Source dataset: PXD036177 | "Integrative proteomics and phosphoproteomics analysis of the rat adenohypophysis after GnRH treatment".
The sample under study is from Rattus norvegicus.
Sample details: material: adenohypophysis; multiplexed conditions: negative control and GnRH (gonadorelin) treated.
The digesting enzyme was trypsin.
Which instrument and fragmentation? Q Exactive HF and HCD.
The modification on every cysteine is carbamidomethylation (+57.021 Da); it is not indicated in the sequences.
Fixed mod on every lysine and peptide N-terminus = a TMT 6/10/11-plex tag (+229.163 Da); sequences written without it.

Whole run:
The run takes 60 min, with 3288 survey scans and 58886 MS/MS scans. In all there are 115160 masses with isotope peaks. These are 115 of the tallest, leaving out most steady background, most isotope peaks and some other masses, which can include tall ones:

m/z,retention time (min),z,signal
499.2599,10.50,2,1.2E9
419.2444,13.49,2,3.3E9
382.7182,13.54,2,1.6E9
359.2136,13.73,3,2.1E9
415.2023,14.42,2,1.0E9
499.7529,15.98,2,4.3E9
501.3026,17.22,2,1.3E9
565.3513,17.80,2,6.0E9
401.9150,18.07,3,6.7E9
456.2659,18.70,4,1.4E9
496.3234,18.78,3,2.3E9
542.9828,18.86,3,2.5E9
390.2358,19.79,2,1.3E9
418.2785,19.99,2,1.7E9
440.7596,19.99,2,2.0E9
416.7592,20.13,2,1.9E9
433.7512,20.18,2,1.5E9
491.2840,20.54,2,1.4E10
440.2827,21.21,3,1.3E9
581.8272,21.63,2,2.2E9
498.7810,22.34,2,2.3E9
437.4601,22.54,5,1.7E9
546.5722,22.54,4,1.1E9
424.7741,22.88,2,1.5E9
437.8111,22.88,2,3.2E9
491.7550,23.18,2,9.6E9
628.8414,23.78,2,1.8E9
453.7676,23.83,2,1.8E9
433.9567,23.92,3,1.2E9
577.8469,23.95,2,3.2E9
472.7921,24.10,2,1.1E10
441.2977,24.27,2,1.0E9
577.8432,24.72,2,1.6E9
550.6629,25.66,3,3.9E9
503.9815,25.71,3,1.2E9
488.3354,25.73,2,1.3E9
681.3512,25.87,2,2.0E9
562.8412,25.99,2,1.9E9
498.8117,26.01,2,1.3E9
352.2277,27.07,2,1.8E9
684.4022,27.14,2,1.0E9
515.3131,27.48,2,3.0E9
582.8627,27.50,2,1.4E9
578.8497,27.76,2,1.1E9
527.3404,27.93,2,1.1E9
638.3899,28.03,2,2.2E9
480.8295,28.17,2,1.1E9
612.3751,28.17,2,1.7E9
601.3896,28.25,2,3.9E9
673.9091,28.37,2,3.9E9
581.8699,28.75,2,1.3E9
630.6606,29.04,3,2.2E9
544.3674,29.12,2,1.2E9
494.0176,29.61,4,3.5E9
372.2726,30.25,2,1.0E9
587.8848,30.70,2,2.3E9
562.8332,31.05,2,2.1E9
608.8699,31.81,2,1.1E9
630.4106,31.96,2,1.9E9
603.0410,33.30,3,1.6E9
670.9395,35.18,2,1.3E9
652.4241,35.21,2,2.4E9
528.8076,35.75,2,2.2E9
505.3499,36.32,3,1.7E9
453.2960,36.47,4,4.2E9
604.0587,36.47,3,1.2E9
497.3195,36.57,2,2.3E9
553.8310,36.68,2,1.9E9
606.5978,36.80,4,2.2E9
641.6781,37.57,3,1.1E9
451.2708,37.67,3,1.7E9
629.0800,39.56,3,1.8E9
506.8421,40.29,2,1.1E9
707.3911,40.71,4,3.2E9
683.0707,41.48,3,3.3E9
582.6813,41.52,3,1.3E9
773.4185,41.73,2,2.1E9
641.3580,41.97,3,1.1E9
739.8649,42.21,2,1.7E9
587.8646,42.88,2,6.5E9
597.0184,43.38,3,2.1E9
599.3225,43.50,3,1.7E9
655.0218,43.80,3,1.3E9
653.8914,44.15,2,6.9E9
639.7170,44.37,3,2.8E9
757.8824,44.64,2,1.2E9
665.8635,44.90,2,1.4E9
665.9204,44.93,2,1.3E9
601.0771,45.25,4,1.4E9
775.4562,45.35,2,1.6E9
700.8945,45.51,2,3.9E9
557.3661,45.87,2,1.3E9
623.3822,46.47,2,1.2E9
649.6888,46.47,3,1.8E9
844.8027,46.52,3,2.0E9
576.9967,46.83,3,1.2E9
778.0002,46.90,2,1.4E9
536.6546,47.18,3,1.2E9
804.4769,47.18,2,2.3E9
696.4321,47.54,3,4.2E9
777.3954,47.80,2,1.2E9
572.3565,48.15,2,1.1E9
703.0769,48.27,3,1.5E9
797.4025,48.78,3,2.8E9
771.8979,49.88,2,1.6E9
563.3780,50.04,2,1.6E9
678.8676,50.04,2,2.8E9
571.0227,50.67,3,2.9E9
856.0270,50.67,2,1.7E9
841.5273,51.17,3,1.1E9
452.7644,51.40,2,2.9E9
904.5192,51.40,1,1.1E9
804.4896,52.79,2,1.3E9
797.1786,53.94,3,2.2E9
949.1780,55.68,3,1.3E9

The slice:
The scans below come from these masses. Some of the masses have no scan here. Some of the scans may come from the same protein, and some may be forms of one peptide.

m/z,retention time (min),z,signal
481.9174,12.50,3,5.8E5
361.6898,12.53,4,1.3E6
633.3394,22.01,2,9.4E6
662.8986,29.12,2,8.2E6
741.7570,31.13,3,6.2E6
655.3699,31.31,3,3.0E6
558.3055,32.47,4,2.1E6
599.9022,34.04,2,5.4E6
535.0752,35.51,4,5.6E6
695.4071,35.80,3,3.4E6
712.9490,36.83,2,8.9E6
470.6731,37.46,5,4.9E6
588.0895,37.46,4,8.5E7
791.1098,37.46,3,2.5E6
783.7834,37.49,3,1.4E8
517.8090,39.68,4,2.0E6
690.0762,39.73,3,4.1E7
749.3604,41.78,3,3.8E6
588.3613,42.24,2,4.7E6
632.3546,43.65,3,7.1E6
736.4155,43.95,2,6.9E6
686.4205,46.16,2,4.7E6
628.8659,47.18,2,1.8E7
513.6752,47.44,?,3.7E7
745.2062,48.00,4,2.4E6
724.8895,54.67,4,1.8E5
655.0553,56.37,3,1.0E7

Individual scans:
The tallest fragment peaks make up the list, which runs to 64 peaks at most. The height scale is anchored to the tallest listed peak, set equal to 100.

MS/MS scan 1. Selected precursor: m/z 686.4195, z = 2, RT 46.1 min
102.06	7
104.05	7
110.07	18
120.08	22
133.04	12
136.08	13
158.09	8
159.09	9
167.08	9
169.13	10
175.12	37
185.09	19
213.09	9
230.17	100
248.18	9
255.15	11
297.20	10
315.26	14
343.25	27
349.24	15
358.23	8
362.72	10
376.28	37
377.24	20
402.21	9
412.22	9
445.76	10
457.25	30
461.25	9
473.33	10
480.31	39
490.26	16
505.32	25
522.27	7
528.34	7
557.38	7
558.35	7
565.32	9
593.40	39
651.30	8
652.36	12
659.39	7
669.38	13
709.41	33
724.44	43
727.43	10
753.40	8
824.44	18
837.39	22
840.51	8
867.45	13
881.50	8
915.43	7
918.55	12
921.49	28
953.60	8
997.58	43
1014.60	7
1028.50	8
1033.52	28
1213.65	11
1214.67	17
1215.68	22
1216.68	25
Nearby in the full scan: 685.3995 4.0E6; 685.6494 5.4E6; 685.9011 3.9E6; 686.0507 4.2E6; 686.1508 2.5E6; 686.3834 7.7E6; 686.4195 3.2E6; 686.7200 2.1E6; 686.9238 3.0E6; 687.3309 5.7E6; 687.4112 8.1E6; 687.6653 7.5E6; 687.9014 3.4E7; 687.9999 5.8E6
Top candidate: QAVAQILPFR [0.99]
From: GDH/6PGL endoplasmic bifunctional protein (H6pd, A6IUC4)
Annotated peaks: whole tag 230.17 | y9-NH3 997.58 | y1 175.12 | b5-H2O 709.41 | immonium F 120.08 | b5 727.43 | y3-NH3 402.21 | b1 358.23 | b6 840.51 | y1-NH3 158.09 | b7 953.60 | b3 528.34 | y9 1014.60
Likely interfering peptide: ATYSTNCPVWEEAFR, 3+, precursor 687.33. Ions: y4 522.27 | b3 565.32 | y5 651.30 | b5 753.40 | y6 837.39

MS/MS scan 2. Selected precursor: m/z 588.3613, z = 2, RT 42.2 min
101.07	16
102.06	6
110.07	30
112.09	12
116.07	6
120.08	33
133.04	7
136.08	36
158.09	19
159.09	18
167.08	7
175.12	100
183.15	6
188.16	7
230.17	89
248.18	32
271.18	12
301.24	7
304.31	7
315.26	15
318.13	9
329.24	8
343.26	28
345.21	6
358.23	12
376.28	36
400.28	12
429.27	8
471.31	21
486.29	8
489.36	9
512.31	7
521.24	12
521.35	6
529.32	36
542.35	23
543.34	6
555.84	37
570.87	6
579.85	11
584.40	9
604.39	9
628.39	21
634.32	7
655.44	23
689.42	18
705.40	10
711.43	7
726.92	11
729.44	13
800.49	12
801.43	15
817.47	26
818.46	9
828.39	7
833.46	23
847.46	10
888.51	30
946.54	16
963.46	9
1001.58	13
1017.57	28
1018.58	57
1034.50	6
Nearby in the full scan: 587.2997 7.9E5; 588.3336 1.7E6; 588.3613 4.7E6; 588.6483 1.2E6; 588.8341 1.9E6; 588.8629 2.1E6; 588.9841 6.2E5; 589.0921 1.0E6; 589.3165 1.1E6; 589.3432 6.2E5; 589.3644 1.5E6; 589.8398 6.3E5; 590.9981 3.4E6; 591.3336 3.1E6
Top candidate: LQAFQALR [0.99]
From: GDH/6PGL endoplasmic bifunctional protein (H6pd, A6IUC4)
Annotated peaks: y1 175.12 | whole tag 230.17 | immonium F 120.08 | b6 888.51 | b1 343.26 | b5 817.47 | y7 833.46 | b3 542.35 | b2 471.31 | y1-NH3 158.09 | b4 689.42 | immonium Q 101.07 | a1 315.26 | immonium R-NH3 112.09 | y2-NH3 271.18 | prec-NH3++ 579.85 | y6 705.40

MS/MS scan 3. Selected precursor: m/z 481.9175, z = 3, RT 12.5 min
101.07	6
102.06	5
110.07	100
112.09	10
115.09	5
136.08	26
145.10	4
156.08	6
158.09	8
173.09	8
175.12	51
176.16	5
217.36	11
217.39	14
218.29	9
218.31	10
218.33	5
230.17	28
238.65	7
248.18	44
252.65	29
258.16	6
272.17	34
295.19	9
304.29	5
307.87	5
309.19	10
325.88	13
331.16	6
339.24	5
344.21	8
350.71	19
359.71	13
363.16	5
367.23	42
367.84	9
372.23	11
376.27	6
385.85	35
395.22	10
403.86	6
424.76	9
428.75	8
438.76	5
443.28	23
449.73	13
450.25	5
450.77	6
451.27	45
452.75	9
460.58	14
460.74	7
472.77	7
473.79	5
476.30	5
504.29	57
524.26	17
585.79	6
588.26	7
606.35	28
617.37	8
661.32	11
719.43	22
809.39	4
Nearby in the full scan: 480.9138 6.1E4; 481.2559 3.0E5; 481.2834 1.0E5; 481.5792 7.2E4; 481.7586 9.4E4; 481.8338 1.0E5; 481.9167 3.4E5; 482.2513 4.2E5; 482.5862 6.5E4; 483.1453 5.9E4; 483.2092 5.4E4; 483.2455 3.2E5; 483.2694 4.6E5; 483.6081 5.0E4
Top candidate: NVYLHEM[Oxidation]HR [0.99]
From: Microtubule-associated protein 9 (Map9, D3ZAG3)
Annotated peaks: immonium H 110.07 | y1 175.12 | b3 606.35 | whole tag 230.17 | immonium Y 136.08 | b2 443.28 | b4 719.43 | y4-CH4SO 524.26 | prec-CH4SO+++ 460.58 | y5-CH4SO 661.32 | immonium R-NH3 112.09 | y1-NH3 158.09 | b1 344.21 | b5++ 428.75 | y4 588.26 | y5-CH4SO++ 331.16 | immonium E 102.06 | y5++ 363.16

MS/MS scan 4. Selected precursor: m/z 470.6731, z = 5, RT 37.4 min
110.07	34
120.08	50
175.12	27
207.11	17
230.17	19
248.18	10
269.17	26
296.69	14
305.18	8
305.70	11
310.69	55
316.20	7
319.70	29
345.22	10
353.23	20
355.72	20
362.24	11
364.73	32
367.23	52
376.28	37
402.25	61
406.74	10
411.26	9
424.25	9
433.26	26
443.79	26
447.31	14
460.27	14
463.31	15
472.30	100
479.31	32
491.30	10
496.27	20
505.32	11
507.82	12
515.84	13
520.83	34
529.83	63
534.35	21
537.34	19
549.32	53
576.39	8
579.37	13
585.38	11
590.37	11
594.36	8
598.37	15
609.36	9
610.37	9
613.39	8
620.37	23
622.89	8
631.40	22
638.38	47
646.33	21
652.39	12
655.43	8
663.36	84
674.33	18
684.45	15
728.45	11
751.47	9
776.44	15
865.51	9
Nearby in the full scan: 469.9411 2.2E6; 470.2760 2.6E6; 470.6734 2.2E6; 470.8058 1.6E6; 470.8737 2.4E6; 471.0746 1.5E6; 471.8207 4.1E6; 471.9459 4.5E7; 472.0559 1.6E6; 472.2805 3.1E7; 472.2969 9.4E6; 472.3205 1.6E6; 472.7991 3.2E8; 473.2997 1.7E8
Top candidate: LKGEATVSFDDPPSAK [0.99]
From: RNA-binding protein FUS (Fus, F7FDP3)
Annotated peaks: b6++ 529.83 | immonium F 120.08 | y1 376.28 | b6-H2O++ 520.83 | y5++ 364.73 | b5++ 479.31 | b4++ 443.79 | y4 631.40 | y3 534.35 | y5-H2O++ 355.72 | whole tag 230.17 | y2 447.31 | b7++ 579.37 | y5 728.45 | b8++ 622.89 | y4-H2O 613.39 | y4++ 316.20

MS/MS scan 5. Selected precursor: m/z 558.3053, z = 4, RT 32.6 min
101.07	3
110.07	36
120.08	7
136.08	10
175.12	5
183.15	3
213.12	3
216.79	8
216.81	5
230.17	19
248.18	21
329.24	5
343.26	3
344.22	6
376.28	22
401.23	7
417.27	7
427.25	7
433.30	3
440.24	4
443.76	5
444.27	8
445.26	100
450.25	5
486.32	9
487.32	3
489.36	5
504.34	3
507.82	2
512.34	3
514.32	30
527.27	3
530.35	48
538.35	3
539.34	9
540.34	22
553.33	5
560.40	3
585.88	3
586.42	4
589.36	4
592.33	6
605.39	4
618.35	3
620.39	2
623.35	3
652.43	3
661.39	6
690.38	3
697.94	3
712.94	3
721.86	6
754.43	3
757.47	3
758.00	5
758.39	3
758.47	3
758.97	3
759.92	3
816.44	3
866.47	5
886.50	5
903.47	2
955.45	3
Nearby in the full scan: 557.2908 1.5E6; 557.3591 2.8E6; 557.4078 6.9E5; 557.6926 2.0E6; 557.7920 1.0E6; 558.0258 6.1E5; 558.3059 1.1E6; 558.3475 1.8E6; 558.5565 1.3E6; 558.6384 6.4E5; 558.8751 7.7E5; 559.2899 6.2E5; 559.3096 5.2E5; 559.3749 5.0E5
Top candidate: VPYYNIHPMPVHLHQR [0.99]
From: GDH/6PGL endoplasmic bifunctional protein (H6pd, A6IUC4)
Annotated peaks: immonium H 110.07 | whole tag 230.17 | immonium Y 136.08 | y1 175.12 | b5 866.47 | y7++ 443.76 | b1 329.24 | y7 886.50 | y4 553.33 | b3 589.36 | y3 440.24 | immonium Q 101.07 | y5 690.38

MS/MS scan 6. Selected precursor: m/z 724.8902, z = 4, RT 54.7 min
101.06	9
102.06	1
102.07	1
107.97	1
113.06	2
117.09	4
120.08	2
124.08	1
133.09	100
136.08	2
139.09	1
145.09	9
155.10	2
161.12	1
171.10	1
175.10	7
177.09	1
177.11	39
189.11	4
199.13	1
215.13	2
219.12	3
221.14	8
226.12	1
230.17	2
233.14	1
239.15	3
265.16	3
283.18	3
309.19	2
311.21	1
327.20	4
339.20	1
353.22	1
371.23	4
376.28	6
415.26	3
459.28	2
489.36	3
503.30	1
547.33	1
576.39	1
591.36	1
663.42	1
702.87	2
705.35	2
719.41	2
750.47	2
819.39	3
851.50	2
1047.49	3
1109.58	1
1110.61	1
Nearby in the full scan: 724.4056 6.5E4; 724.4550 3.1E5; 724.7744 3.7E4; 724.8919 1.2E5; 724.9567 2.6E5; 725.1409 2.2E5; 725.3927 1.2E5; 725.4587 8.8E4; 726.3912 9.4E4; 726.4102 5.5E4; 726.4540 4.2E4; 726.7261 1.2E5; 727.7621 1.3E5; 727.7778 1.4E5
Top candidate: VCSENLDLEDSLLQSLTSSSLK [0.90]
From: Microtubule-associated protein 9 (Map9, D3ZAG3)
Annotated peaks: y1 376.28 | y2 489.36 | b5 819.39 | b7 1047.49 | y5 750.47 | y6 851.50 | whole tag 230.17 | b4 705.35 | y4 663.42 | y3 576.39 | immonium E 102.06

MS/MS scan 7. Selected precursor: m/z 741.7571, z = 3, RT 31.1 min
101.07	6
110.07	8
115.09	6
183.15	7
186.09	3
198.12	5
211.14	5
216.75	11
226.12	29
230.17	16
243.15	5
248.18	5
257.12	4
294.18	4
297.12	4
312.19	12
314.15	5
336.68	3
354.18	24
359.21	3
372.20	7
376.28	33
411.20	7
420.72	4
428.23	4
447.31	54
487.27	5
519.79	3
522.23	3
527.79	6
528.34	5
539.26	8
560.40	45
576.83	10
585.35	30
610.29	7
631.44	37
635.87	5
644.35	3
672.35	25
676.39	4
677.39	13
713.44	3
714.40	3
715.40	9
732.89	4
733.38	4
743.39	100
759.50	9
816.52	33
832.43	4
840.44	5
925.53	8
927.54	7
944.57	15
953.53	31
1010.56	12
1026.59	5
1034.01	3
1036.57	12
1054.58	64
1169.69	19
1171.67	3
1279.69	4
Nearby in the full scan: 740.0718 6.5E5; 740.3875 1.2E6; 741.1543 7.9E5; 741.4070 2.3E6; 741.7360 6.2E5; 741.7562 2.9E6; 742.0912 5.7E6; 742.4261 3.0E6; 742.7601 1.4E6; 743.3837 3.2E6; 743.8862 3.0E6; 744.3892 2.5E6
Top candidate: EQGQAPITPQQGQALAK [0.99]
From: Rho-related GTP-binding protein RhoG (Rhog, Q32PX6)
Annotated peaks: b5 743.39 | b8 1054.58 | y2 447.31 | y3 560.40 | y4 631.44 | y1 376.28 | y6 816.52 | b7 953.53 | y9++ 585.35 | internal-PQ 226.12 | b4 672.35 | internal-PQQ 354.18 | y9 1169.69 | whole tag 230.17 | y7 944.57 | internal-PIT 312.19 | b8-H2O 1036.57 | y9-NH3++ 576.83 | y5 759.50 | a5 715.40 | internal-PQQGQ 539.26 | a7 925.53 | y7-NH3 927.54 | internal-PI-CO 183.15 | internal-PQQGQA 610.29 | internal-PQQG 411.20 | immonium Q 101.07 | b6 840.44 | y10++ 635.87 | internal-PI 211.14 | internal-PQ-CO 198.12 | b2 487.27 | internal-QGQ 314.15 | b10 1279.69 | internal-PIT-H2O 294.18 | internal-QQ 257.12 | internal-QG 186.09 | a4 644.35 | b1 359.21

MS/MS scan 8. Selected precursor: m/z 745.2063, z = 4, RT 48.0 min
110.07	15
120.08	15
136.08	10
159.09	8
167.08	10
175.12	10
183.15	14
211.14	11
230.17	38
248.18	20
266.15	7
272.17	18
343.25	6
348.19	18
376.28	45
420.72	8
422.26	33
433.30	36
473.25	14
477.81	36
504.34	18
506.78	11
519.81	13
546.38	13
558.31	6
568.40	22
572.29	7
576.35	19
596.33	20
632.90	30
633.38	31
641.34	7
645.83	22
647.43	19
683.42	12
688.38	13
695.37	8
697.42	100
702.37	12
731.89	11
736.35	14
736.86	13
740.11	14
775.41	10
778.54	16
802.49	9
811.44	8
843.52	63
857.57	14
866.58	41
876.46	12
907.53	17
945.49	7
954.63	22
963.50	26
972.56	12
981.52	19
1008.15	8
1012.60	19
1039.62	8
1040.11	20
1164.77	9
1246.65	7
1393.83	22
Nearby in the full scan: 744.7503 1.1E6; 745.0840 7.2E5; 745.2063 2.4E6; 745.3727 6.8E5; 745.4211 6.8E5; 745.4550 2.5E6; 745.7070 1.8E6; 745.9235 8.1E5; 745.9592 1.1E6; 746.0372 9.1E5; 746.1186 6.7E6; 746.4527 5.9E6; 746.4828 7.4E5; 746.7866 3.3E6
Top candidate: IGSSNSTSPSVPLKPLPPLTLGK [0.99]
From: Integrator complex subunit 12 (Ints12, Q68FR3)
Annotated peaks: y1 376.28 | y12++ 866.58 | whole tag 230.17 | y7++ 477.81 | y2 433.30 | b8 963.50 | internal-PLK 568.40 | y7 954.63 | b16++ 1012.60 | y4 647.43 | b14++ 907.53 | internal-PLKPL 778.54 | y6 857.57 | y3 546.38 | b5 688.38 | b7 876.46 | b6 775.41 | y9 1164.77 | y15++ 1008.15 | b11 1246.65 | b8-H2O 945.49 | b1 343.25

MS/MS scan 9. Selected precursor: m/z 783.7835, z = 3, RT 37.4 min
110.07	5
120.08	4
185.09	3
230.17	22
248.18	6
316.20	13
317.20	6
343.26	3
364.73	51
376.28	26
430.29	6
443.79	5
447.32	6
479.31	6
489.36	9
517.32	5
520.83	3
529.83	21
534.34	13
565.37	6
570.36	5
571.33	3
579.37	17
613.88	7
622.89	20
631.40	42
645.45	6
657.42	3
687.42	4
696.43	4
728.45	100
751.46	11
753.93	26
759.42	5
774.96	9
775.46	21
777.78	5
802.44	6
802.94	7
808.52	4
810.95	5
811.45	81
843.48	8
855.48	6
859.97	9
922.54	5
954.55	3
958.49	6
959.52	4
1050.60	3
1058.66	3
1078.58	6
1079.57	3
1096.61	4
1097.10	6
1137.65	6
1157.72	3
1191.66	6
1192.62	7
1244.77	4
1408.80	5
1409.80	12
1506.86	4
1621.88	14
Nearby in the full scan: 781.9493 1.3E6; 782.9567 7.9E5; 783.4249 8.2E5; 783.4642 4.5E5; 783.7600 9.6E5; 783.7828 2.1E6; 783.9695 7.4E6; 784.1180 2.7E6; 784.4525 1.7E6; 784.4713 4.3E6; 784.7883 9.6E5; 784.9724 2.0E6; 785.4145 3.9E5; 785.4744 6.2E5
Same neutral mass as scan 4, at another charge and at about the same time. Recurring here: that scan's b8++, y1, y2, y3, y4, y4++, y5 and y5++.
Top candidate: LKGEATVSFDDPPSAK [0.99]
From: RNA-binding protein FUS (Fus, F7FDP3)
Annotated peaks: y5 728.45 | b11++ 811.45 | y5++ 364.73 | y4 631.40 | b10++ 753.93 | y1 376.28 | whole tag 230.17 | b6++ 529.83 | b8++ 622.89 | b7++ 579.37 | b11 1621.88 | y4++ 316.20 | y3 534.34 | b12++ 859.97 | y6 843.48 | b8-H2O++ 613.88 | b11-H2O++ isotope 802.94 | y2 447.32 | b11-H2O++ 802.44 | y2-NH3 430.29 | b5++ 479.31 | b7-H2O++ 570.36 | prec-H2O+++ 777.78 | b4++ 443.79 | y3-NH3 517.32 | b9++ 696.43 | b9-H2O++ 687.42 | b10 1506.86 | b8 1244.77 | immonium F 120.08 | b6 1058.66 | b7 1157.72 | b1 343.26 | internal-PS 185.09 | b6-H2O++ 520.83
Likely interfering peptide: SLSQNYGVLK, 2+, precursor 783.97. Ions: y2 489.36 | y4 645.45 | b5 759.42 | y5 808.52 | y8 1137.65 | b9 1191.66

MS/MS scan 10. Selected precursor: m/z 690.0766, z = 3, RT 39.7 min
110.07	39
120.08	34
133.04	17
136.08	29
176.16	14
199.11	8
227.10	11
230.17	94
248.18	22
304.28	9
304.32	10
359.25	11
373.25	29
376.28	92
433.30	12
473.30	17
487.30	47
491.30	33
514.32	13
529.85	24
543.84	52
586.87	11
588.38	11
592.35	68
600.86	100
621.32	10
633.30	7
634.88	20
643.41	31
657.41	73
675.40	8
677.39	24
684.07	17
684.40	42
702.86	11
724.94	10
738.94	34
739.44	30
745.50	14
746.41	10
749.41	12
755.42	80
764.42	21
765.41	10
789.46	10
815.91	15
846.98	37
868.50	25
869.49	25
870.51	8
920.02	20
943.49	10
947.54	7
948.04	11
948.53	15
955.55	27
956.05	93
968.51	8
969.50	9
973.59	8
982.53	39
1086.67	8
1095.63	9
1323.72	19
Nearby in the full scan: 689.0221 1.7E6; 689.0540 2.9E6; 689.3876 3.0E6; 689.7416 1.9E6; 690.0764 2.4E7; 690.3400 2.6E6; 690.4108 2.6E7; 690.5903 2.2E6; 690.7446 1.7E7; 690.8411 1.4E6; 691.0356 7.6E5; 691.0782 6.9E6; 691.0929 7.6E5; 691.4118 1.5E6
Top candidate: TGKPMINLYTDK [0.99]
From: a variant or close relative of RNA-binding protein FUS (Fus, F7FDP3)
Annotated peaks: b7++ 600.86 | whole tag 230.17 | y1 376.28 | y4 755.42 | b8++ 657.41 | y3 592.35 | b6++ 543.84 | b5++ 487.30 | prec-NH3+++ 684.40 | y6 982.53 | b11++ 846.98 | b9++ 738.94 | y2 491.30 | b3++ 373.25 | immonium Y 136.08 | y11++ 869.49 | y5 868.50 | y9 1323.72 | prec-H2O+++ 684.07 | b3 745.50 | y1-NH3 359.25 | b10++ 789.46 | y7 1095.63 | b6 1086.67 | b5 973.59

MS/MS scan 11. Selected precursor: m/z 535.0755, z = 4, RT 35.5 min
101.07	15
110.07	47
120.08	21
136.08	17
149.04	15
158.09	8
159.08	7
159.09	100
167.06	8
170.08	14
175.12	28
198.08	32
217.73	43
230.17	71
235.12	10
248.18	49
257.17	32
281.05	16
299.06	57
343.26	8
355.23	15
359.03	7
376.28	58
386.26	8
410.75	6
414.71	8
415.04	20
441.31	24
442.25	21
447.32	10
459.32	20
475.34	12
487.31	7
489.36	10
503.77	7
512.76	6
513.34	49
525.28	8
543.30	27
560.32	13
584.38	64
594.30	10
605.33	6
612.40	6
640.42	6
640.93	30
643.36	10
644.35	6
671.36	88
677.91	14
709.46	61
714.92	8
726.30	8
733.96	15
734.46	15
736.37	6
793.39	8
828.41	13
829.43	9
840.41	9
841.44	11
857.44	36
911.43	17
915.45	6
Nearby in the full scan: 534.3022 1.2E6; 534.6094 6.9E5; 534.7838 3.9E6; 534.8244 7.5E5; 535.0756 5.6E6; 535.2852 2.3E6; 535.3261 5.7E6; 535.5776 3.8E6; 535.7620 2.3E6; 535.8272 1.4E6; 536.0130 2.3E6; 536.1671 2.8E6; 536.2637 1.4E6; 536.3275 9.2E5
Top candidate: PDTQWITKPVHK [0.99]
From: Large ribosomal subunit protein eL15 (Rpl15, P61314)
Annotated peaks: immonium W 159.09 | b4 671.36 | whole tag 230.17 | y6++ 584.38 | y4 709.46 | y1 376.28 | y2 513.34 | immonium H 110.07 | b5 857.44 | y2++ 257.17 | y7++ 640.93 | b3 543.30 | b2 442.25 | internal-TK 459.32 | y8++ isotope 734.46 | y8++ 733.96 | immonium Q 101.07 | y4++ 355.23 | a4 643.36 | b5-NH3 840.41 | b3-H2O 525.28 | b8++ 714.92 | y3 612.40

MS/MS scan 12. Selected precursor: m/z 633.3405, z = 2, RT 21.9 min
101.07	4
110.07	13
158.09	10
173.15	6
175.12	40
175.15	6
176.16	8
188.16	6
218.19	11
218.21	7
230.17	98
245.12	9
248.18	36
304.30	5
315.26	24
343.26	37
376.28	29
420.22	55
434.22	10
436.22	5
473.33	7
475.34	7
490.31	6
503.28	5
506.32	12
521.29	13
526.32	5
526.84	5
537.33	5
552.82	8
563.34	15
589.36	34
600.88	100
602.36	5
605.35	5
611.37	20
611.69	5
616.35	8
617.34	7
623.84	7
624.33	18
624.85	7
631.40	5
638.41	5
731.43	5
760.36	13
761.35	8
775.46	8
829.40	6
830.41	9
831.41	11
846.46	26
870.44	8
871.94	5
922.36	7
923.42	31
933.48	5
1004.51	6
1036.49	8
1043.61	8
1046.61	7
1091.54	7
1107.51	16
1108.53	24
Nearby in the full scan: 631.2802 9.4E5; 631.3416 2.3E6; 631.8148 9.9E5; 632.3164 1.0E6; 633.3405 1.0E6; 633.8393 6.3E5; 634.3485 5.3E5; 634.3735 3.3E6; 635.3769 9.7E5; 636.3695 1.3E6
Top candidate: IYGPADSASR [0.99]
From: Plexin domain containing 2 (Plxdc2, A0ABK0LUU7)
Annotated peaks: whole tag 230.17 | y4 420.22 | y1 175.12 | b1 343.26 | y9 923.42 | b6 846.46 | a1 315.26 | prec-H2O++ 624.33 | b3 563.34 | y8 760.36 | b2 506.32 | y1-NH3 158.09 | y2-NH3 245.12 | b9 1091.54 | b8 1004.51 | b7 933.48 | b5 731.43

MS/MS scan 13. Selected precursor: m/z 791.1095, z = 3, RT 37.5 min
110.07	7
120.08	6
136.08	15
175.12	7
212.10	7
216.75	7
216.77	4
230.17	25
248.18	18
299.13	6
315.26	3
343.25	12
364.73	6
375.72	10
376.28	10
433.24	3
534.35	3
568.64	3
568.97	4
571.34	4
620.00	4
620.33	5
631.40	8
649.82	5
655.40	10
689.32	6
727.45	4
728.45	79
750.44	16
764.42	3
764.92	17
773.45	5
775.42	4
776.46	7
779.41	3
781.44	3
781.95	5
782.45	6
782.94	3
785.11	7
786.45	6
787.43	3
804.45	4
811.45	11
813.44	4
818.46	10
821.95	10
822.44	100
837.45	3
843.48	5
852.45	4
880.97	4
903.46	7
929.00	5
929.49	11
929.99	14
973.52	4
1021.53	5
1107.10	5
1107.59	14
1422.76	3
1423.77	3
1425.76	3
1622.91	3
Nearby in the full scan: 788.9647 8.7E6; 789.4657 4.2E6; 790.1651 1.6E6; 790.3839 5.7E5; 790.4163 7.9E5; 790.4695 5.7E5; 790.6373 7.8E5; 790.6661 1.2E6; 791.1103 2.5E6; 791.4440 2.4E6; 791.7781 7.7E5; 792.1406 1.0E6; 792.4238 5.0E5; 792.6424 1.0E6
Top candidate: LKGEATVSFDDPPSAK, carrying a sodium ion in place of a proton (+21.982 Da) at an undetermined site [0.40]
From: RNA-binding protein FUS (Fus, F7FDP3), if the peptide is right
Annotated peaks: b11++ 822.44 | y5 728.45 | whole tag 230.17 | b10++ 764.92 | b1 343.25 | y1 376.28 | y4 631.40 | prec-H2O+++ 785.11 | immonium F 120.08 | y5++ 364.73 | y6 843.48 | b11-H2O++ 813.44 | a1 315.26 | y3 534.35

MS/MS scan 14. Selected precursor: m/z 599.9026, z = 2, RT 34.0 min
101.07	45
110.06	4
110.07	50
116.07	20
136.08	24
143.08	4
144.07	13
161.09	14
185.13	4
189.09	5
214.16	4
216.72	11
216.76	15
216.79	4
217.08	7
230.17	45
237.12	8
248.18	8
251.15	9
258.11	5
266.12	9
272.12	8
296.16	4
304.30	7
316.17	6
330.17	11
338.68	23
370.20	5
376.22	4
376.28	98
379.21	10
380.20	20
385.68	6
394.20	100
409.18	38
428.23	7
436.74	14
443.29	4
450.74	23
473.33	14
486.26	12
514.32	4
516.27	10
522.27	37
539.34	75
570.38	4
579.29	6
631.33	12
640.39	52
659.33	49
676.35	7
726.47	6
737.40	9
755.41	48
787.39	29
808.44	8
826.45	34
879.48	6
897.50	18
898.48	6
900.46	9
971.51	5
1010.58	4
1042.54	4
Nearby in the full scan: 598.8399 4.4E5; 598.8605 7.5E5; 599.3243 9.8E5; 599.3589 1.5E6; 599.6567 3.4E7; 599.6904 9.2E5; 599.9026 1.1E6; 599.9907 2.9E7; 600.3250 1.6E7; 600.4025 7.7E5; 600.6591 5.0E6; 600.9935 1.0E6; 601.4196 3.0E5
Top candidate: NVAVIPK [0.90]
From: Aldo-keto reductase family 1 member B7 (Akr1b7, Q5RJP0)
Annotated peaks: y1 376.28 | whole tag 230.17 | y2 473.33 | b5 726.47 | b3 514.32 | b2 443.29

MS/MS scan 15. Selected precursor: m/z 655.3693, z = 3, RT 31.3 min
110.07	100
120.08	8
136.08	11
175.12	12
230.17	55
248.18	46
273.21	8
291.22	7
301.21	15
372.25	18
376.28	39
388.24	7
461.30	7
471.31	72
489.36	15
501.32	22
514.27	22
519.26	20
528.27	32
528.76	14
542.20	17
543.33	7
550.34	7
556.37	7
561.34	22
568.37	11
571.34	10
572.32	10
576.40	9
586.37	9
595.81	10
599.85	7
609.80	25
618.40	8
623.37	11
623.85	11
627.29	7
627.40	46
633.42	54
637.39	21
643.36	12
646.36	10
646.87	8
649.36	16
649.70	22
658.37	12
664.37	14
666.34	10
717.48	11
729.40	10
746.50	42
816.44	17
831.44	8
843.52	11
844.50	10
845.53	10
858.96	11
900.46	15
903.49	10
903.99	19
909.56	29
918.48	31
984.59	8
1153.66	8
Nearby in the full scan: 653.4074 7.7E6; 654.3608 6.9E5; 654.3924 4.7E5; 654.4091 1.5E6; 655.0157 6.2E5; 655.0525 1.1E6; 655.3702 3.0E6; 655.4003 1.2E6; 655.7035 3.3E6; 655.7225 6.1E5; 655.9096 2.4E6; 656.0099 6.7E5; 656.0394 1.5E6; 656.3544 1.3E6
Top candidate: SPSAATSSHYLGSLK [0.99]
From: Microtubule-associated protein 9 (Map9, D3ZAG3)
Annotated peaks: immonium H 110.07 | whole tag 230.17 | y4 633.42 | y5 746.50 | y1 376.28 | b9++ 528.27 | b8 918.48 | y6 909.56 | b10++ 609.80 | prec-NH3+++ 649.70 | b9-H2O++ 519.26 | prec-H2O+++ 649.36 | b8-H2O 900.46 | y2 489.36 | b5 643.36 | immonium Y 136.08 | b4 572.32 | b11++ 666.34 | y3 576.40 | b7 831.44

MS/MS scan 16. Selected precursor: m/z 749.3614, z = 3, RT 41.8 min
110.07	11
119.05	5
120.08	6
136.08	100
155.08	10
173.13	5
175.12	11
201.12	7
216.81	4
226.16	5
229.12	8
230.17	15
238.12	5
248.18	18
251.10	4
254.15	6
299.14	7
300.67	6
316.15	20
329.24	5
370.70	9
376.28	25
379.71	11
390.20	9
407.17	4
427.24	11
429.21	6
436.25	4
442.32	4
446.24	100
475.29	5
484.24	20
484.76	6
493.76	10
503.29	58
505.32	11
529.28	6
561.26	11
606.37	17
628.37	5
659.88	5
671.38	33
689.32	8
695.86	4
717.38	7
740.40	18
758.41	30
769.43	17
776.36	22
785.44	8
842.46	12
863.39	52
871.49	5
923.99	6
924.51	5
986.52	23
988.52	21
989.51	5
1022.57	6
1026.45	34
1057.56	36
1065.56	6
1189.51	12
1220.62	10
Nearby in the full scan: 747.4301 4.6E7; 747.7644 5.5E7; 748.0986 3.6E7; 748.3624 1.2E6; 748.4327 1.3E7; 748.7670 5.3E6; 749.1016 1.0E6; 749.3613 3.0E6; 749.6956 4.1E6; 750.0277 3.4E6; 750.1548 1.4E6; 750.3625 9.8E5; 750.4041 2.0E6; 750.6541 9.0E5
Top candidate: CIPASLDAYYSSQDPSSR [0.99]
From: Neuronal vesicle trafficking-associated protein 2 (Nsg2, Q3KR51)
Annotated peaks: immonium Y 136.08 | y4 446.24 | b2 503.29 | y8 863.39 | b8 1057.56 | y9 1026.45 | b4 671.38 | b5 758.41 | b7 986.52 | y7 776.36 | internal-SLD 316.15 | internal-PASLD 484.24 | b5-H2O 740.40 | whole tag 230.17 | y10 1189.51 | y1 175.12 | y5 561.26 | b9 1220.62 | b1 390.20 | internal-LD 229.12 | y6 689.32 | internal-SL 201.12 | y4-NH3 429.21 | b6 871.49 | a2 475.29 | internal-SL-CO 173.13 | internal-YS 251.10

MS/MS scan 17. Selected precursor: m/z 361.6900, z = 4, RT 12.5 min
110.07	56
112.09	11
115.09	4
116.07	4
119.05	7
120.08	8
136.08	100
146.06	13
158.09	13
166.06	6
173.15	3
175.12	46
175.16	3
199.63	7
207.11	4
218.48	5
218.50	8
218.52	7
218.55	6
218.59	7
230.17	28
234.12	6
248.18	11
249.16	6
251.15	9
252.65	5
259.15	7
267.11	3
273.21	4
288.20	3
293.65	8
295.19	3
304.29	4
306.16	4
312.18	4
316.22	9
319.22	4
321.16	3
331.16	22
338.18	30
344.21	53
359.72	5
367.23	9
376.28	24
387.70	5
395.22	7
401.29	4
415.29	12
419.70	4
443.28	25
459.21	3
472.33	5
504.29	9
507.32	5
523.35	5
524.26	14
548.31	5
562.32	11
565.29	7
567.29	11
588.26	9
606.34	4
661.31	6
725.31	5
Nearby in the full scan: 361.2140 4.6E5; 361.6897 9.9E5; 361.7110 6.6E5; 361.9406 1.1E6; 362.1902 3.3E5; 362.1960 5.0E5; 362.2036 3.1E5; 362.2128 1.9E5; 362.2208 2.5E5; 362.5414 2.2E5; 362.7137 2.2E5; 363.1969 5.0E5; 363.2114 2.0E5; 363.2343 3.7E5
Same neutral mass as scan 3, at another charge and at about the same time. The peaks in common include that scan's b1, b2, b3, y1 and y4.
Top candidate: NVYLHEM[Oxidation]HR [0.99]
From: Microtubule-associated protein 9 (Map9, D3ZAG3)
Annotated peaks: immonium Y 136.08 | immonium H 110.07 | b1 344.21 | y1 175.12 | whole tag 230.17 | b2 443.28 | y1-NH3 158.09 | a2 415.29 | immonium R-NH3 112.09 | a1 316.22 | y4 588.26 | internal-LH 251.15 | y5-CH4SO 661.31 | y5 725.31 | y6-CH4SO++ 387.70 | b3 606.34 | y6++ 419.70 | y2 312.18 | y3 459.21 | internal-HE 267.11

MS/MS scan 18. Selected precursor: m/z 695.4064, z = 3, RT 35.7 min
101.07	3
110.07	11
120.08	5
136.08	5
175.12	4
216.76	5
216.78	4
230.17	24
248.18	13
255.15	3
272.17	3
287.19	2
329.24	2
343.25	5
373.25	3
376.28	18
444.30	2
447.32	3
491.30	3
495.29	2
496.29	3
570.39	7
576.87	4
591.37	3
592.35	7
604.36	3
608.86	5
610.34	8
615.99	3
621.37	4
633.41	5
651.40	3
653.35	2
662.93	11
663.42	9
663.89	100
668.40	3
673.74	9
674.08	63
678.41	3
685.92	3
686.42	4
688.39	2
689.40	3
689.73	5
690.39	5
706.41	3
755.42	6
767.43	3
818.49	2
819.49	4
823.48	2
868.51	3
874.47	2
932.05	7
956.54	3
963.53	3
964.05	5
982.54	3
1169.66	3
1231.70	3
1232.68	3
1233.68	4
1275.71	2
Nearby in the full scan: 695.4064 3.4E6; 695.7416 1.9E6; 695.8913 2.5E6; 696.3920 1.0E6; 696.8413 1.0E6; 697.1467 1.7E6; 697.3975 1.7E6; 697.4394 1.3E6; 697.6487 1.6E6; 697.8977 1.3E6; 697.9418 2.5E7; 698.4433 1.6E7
Against scan 10, the neutral mass is about 15.99 Da heavier. The peaks in common include that scan's b3++, y1, y2, y3, y4, y5 and y6. Shifted by that mass, divided by the ion's charge: that scan's b5++ to 495.29, b7++ to 608.86.
Top candidate: TGKPM[Oxidation]INLYTDK [0.90]
From: a variant or close relative of RNA-binding protein FUS (Fus, F7FDP3)
Annotated peaks: prec-CH4SO+++ 674.08 | whole tag 230.17 | y1 376.28 | y3 592.35 | y4 755.42 | prec-NH3+++ 689.73 | immonium Y 136.08 | b7++ 608.86 | y6 982.54 | y5 868.51 | y2 491.30 | b3++ 373.25 | prec-H2O+++ 689.40 | y9-CH4SO 1275.71 | b5++ 495.29

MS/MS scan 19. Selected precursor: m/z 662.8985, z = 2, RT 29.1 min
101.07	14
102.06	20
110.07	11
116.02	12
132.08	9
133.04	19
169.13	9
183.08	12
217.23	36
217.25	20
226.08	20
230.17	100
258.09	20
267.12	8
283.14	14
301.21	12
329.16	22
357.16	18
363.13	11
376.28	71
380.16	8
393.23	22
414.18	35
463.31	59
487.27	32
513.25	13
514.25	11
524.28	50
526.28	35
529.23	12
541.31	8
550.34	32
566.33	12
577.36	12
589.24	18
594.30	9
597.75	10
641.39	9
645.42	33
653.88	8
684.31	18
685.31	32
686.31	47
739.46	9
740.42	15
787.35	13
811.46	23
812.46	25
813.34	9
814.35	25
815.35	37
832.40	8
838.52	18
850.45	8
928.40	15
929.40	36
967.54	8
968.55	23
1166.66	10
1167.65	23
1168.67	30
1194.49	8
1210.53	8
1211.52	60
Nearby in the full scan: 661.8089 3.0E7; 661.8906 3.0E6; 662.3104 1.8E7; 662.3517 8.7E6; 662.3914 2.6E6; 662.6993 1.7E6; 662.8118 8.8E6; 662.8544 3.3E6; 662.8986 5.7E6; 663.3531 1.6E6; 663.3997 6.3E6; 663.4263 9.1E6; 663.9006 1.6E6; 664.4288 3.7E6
Top candidate: AADVTYVK [0.90]
From: Desmoglein 2 (Dsg2, A0A8I6AG90)
Annotated peaks: whole tag 230.17 | y1 376.28 | b3 487.27 | y5 838.52 | b1 301.21 | b6 850.45

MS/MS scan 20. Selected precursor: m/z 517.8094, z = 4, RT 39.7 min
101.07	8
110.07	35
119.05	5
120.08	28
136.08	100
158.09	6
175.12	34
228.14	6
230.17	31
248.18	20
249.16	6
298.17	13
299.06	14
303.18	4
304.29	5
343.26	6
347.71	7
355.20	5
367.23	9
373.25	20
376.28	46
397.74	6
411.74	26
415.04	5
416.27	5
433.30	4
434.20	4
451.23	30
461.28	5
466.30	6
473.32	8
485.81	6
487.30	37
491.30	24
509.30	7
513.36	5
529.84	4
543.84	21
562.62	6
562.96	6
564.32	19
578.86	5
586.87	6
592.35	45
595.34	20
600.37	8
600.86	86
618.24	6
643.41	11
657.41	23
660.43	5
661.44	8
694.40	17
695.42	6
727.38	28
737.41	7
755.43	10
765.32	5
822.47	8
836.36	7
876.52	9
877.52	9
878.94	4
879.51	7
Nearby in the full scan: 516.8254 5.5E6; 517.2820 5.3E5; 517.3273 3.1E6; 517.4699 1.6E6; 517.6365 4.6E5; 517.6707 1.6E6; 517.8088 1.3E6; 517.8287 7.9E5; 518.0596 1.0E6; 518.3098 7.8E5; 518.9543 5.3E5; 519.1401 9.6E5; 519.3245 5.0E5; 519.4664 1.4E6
Same neutral mass as scan 10, in a different charge state and at about the same time. The peaks in common include that scan's b3++, b5++, b6++, b7++, b8++, y1, y2 and y3.
Top candidate: TGKPMINLYTDK [0.99]
From: a variant or close relative of RNA-binding protein FUS (Fus, F7FDP3)
Annotated peaks: immonium Y 136.08 | b7++ 600.86 | y1 376.28 | y3 592.35 | b5++ 487.30 | whole tag 230.17 | y2 491.30 | b8++ 657.41 | b6++ 543.84 | b3++ 373.25 | y4-H2O 737.41 | internal-IN 228.14
Likely interfering peptide: HVEVQVFGDHHGNAVYLFER, 5+, precursor 517.27. Ions: y1 175.12 | y3 451.23 | b2 466.30 | y4 564.32 | b3 595.34 | y5 727.38 | b5 822.47

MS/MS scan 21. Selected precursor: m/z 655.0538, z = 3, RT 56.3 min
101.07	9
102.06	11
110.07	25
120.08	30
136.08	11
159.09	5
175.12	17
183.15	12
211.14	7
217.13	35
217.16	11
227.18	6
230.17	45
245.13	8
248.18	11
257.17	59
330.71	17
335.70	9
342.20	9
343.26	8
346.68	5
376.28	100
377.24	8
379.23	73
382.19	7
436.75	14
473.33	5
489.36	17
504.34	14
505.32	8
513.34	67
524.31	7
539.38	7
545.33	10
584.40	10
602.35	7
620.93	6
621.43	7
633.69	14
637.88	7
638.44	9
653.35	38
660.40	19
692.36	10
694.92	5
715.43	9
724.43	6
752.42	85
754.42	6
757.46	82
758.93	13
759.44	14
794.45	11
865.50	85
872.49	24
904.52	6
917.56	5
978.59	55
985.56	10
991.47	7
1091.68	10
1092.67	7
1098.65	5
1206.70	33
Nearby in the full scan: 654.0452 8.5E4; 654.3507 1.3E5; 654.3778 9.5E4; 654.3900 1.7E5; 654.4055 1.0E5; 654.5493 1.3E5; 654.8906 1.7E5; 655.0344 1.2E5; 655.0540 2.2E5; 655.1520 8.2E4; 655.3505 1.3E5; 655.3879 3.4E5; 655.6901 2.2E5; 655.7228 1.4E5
Top candidate: FFEVILIDPFHK [0.99]
From: Large ribosomal subunit protein eL15 (Rpl15, P61314)
Annotated peaks: y1 376.28 | b5 865.50 | b4 752.42 | y4 757.46 | y4++ 379.23 | y2 513.34 | y2++ 257.17 | b6 978.59 | whole tag 230.17 | b3 653.35 | b8 1206.70 | immonium F 120.08 | immonium H 110.07 | y5 872.49 | y3 660.40 | y3++ 330.71 | y5++ 436.75 | immonium E 102.06 | y6 985.56 | internal-EVI 342.20 | b1 377.24 | internal-PF 245.13 | b2 524.31 | internal-PFH 382.19 | a4 724.43 | internal-IL 227.18 | y7 1098.65

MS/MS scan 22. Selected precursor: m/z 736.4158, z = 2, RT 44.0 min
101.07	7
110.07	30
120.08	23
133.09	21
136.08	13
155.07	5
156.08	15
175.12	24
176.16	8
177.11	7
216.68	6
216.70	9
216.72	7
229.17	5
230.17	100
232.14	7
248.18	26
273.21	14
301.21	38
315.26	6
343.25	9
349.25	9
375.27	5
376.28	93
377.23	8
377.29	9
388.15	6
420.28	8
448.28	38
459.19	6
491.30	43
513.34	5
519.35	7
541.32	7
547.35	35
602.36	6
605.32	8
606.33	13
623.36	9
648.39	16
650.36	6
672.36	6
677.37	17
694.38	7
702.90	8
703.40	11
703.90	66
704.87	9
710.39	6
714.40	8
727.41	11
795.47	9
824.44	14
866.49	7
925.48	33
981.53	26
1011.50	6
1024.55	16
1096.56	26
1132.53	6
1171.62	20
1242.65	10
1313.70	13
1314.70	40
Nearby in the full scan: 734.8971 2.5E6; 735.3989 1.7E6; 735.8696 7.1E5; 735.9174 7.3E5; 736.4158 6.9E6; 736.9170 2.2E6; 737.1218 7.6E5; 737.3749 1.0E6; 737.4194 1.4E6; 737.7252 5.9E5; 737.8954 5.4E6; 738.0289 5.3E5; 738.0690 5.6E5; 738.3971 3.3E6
Top candidate: AFVTFADDK [0.99]
From: TAR DNA-binding protein 43 (Tardbp, A0A8I6GLU8)
Annotated peaks: whole tag 230.17 | y1 376.28 | y2 491.30 | b2 448.28 | b1 301.21 | b3 547.35 | y6 925.48 | b7 981.53 | b8 1096.56 | immonium F 120.08 | y8 1171.62 | y4 677.37 | y7 1024.55 | b4 648.39 | y5 824.44 | a1 273.21 | y3 606.33 | prec-H2O++ 727.41 | b5 795.47 | a2 420.28 | a3 519.35 | b6 866.49

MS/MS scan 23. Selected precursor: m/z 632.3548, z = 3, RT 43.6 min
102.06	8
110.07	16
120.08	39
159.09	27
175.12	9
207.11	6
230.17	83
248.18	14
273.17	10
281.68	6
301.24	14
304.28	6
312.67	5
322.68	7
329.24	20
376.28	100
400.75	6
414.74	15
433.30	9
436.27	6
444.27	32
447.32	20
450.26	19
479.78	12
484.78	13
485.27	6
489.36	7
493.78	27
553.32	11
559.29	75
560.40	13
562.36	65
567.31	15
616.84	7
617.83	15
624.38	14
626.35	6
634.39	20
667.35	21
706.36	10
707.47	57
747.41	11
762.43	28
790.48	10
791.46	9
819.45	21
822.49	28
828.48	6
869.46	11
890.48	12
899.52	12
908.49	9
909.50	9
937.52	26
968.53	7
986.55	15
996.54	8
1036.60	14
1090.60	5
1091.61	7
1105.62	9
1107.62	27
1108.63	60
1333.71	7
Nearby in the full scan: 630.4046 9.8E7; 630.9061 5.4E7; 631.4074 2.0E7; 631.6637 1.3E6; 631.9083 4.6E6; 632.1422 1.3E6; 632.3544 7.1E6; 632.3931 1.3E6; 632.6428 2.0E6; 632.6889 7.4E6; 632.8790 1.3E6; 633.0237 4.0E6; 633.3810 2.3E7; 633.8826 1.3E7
Top candidate: REEALASFEAWK [0.99]
From: Microtubule-associated protein 9 (Map9, D3ZAG3)
Annotated peaks: y1 376.28 | whole tag 230.17 | y2 562.36 | immonium F 120.08 | y4 762.43 | b7++ 493.78 | immonium W 159.09 | b10++ 667.35 | b6++ 450.26 | b7 986.55 | b8++ 567.31 | b5++ 414.74 | y9-NH3++ 617.83 | b7-H2O++ 484.78 | b6 899.52 | y2-NH3++ 273.17 | y5 909.50 | immonium E 102.06 | y6 996.54 | b3++ 322.68 | b7-H2O 968.53 | b10 1333.71 | y9++ 626.35 | y2++ 281.68 | b7-NH3++ 485.27 | b5 828.48

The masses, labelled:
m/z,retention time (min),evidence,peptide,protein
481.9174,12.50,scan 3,NVYLHEM[Oxidation]HR,Map9
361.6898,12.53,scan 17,NVYLHEM[Oxidation]HR,Map9
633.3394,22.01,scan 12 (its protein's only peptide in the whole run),IYGPADSASR,Plxdc2 (rests on one peptide)
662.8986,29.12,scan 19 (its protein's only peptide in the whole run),AADVTYVK,Dsg2 (rests on one peptide)
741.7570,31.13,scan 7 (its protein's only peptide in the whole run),EQGQAPITPQQGQALAK,Rhog (rests on one peptide)
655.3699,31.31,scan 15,SPSAATSSHYLGSLK,Map9
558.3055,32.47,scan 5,VPYYNIHPMPVHLHQR,H6pd
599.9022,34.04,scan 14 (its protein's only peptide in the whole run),NVAVIPK,Akr1b7 (rests on one peptide)
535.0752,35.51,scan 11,PDTQWITKPVHK,Rpl15
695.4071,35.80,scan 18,TGKPM[Oxidation]INLYTDK,a variant or close relative of Fus
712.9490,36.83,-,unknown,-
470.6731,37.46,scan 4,LKGEATVSFDDPPSAK,Fus
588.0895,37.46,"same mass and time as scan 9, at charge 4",LKGEATVSFDDPPSAK,Fus
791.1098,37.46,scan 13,"LKGEATVSFDDPPSAK, carrying a sodium ion in place of a proton (+21.982 Da) at an undetermined site (only a guess)","Fus, if the peptide is right"
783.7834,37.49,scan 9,LKGEATVSFDDPPSAK,Fus
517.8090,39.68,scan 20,TGKPMINLYTDK,a variant or close relative of Fus
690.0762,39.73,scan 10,TGKPMINLYTDK,a variant or close relative of Fus
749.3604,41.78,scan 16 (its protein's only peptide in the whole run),CIPASLDAYYSSQDPSSR,Nsg2 (rests on one peptide)
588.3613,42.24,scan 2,LQAFQALR,H6pd
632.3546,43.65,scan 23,REEALASFEAWK,Map9
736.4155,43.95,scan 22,AFVTFADDK,Tardbp
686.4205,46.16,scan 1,QAVAQILPFR,H6pd
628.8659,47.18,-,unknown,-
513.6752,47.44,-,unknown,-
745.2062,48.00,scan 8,IGSSNSTSPSVPLKPLPPLTLGK,Ints12
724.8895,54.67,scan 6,VCSENLDLEDSLLQSLTSSSLK,Map9
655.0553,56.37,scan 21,FFEVILIDPFHK,Rpl15

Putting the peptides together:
- Scans 1, 2 and 5: 3 peptides of GDH/6PGL endoplasmic bifunctional protein (H6pd, A6IUC4). These scans cover residues 214-223, 299-306 and 652-667 of its 797 residues.
- Scans 3, 6, 15, 17 and 23: 4 peptides of Microtubule-associated protein 9 (Map9, D3ZAG3). These scans cover residues 228-249, 389-403, 436-444 and 465-476 of its 646 residues.
- Scans 4, 9, 10, 18 and 20: 2 peptides of RNA-binding protein FUS (Fus, F7FDP3) or of its close relatives. Scan 13 may belong here too.
- Scans 11 and 21: 2 peptides of Large ribosomal subunit protein eL15 (Rpl15, P61314). These scans cover residues 129-140 and 146-157 of its 204 residues.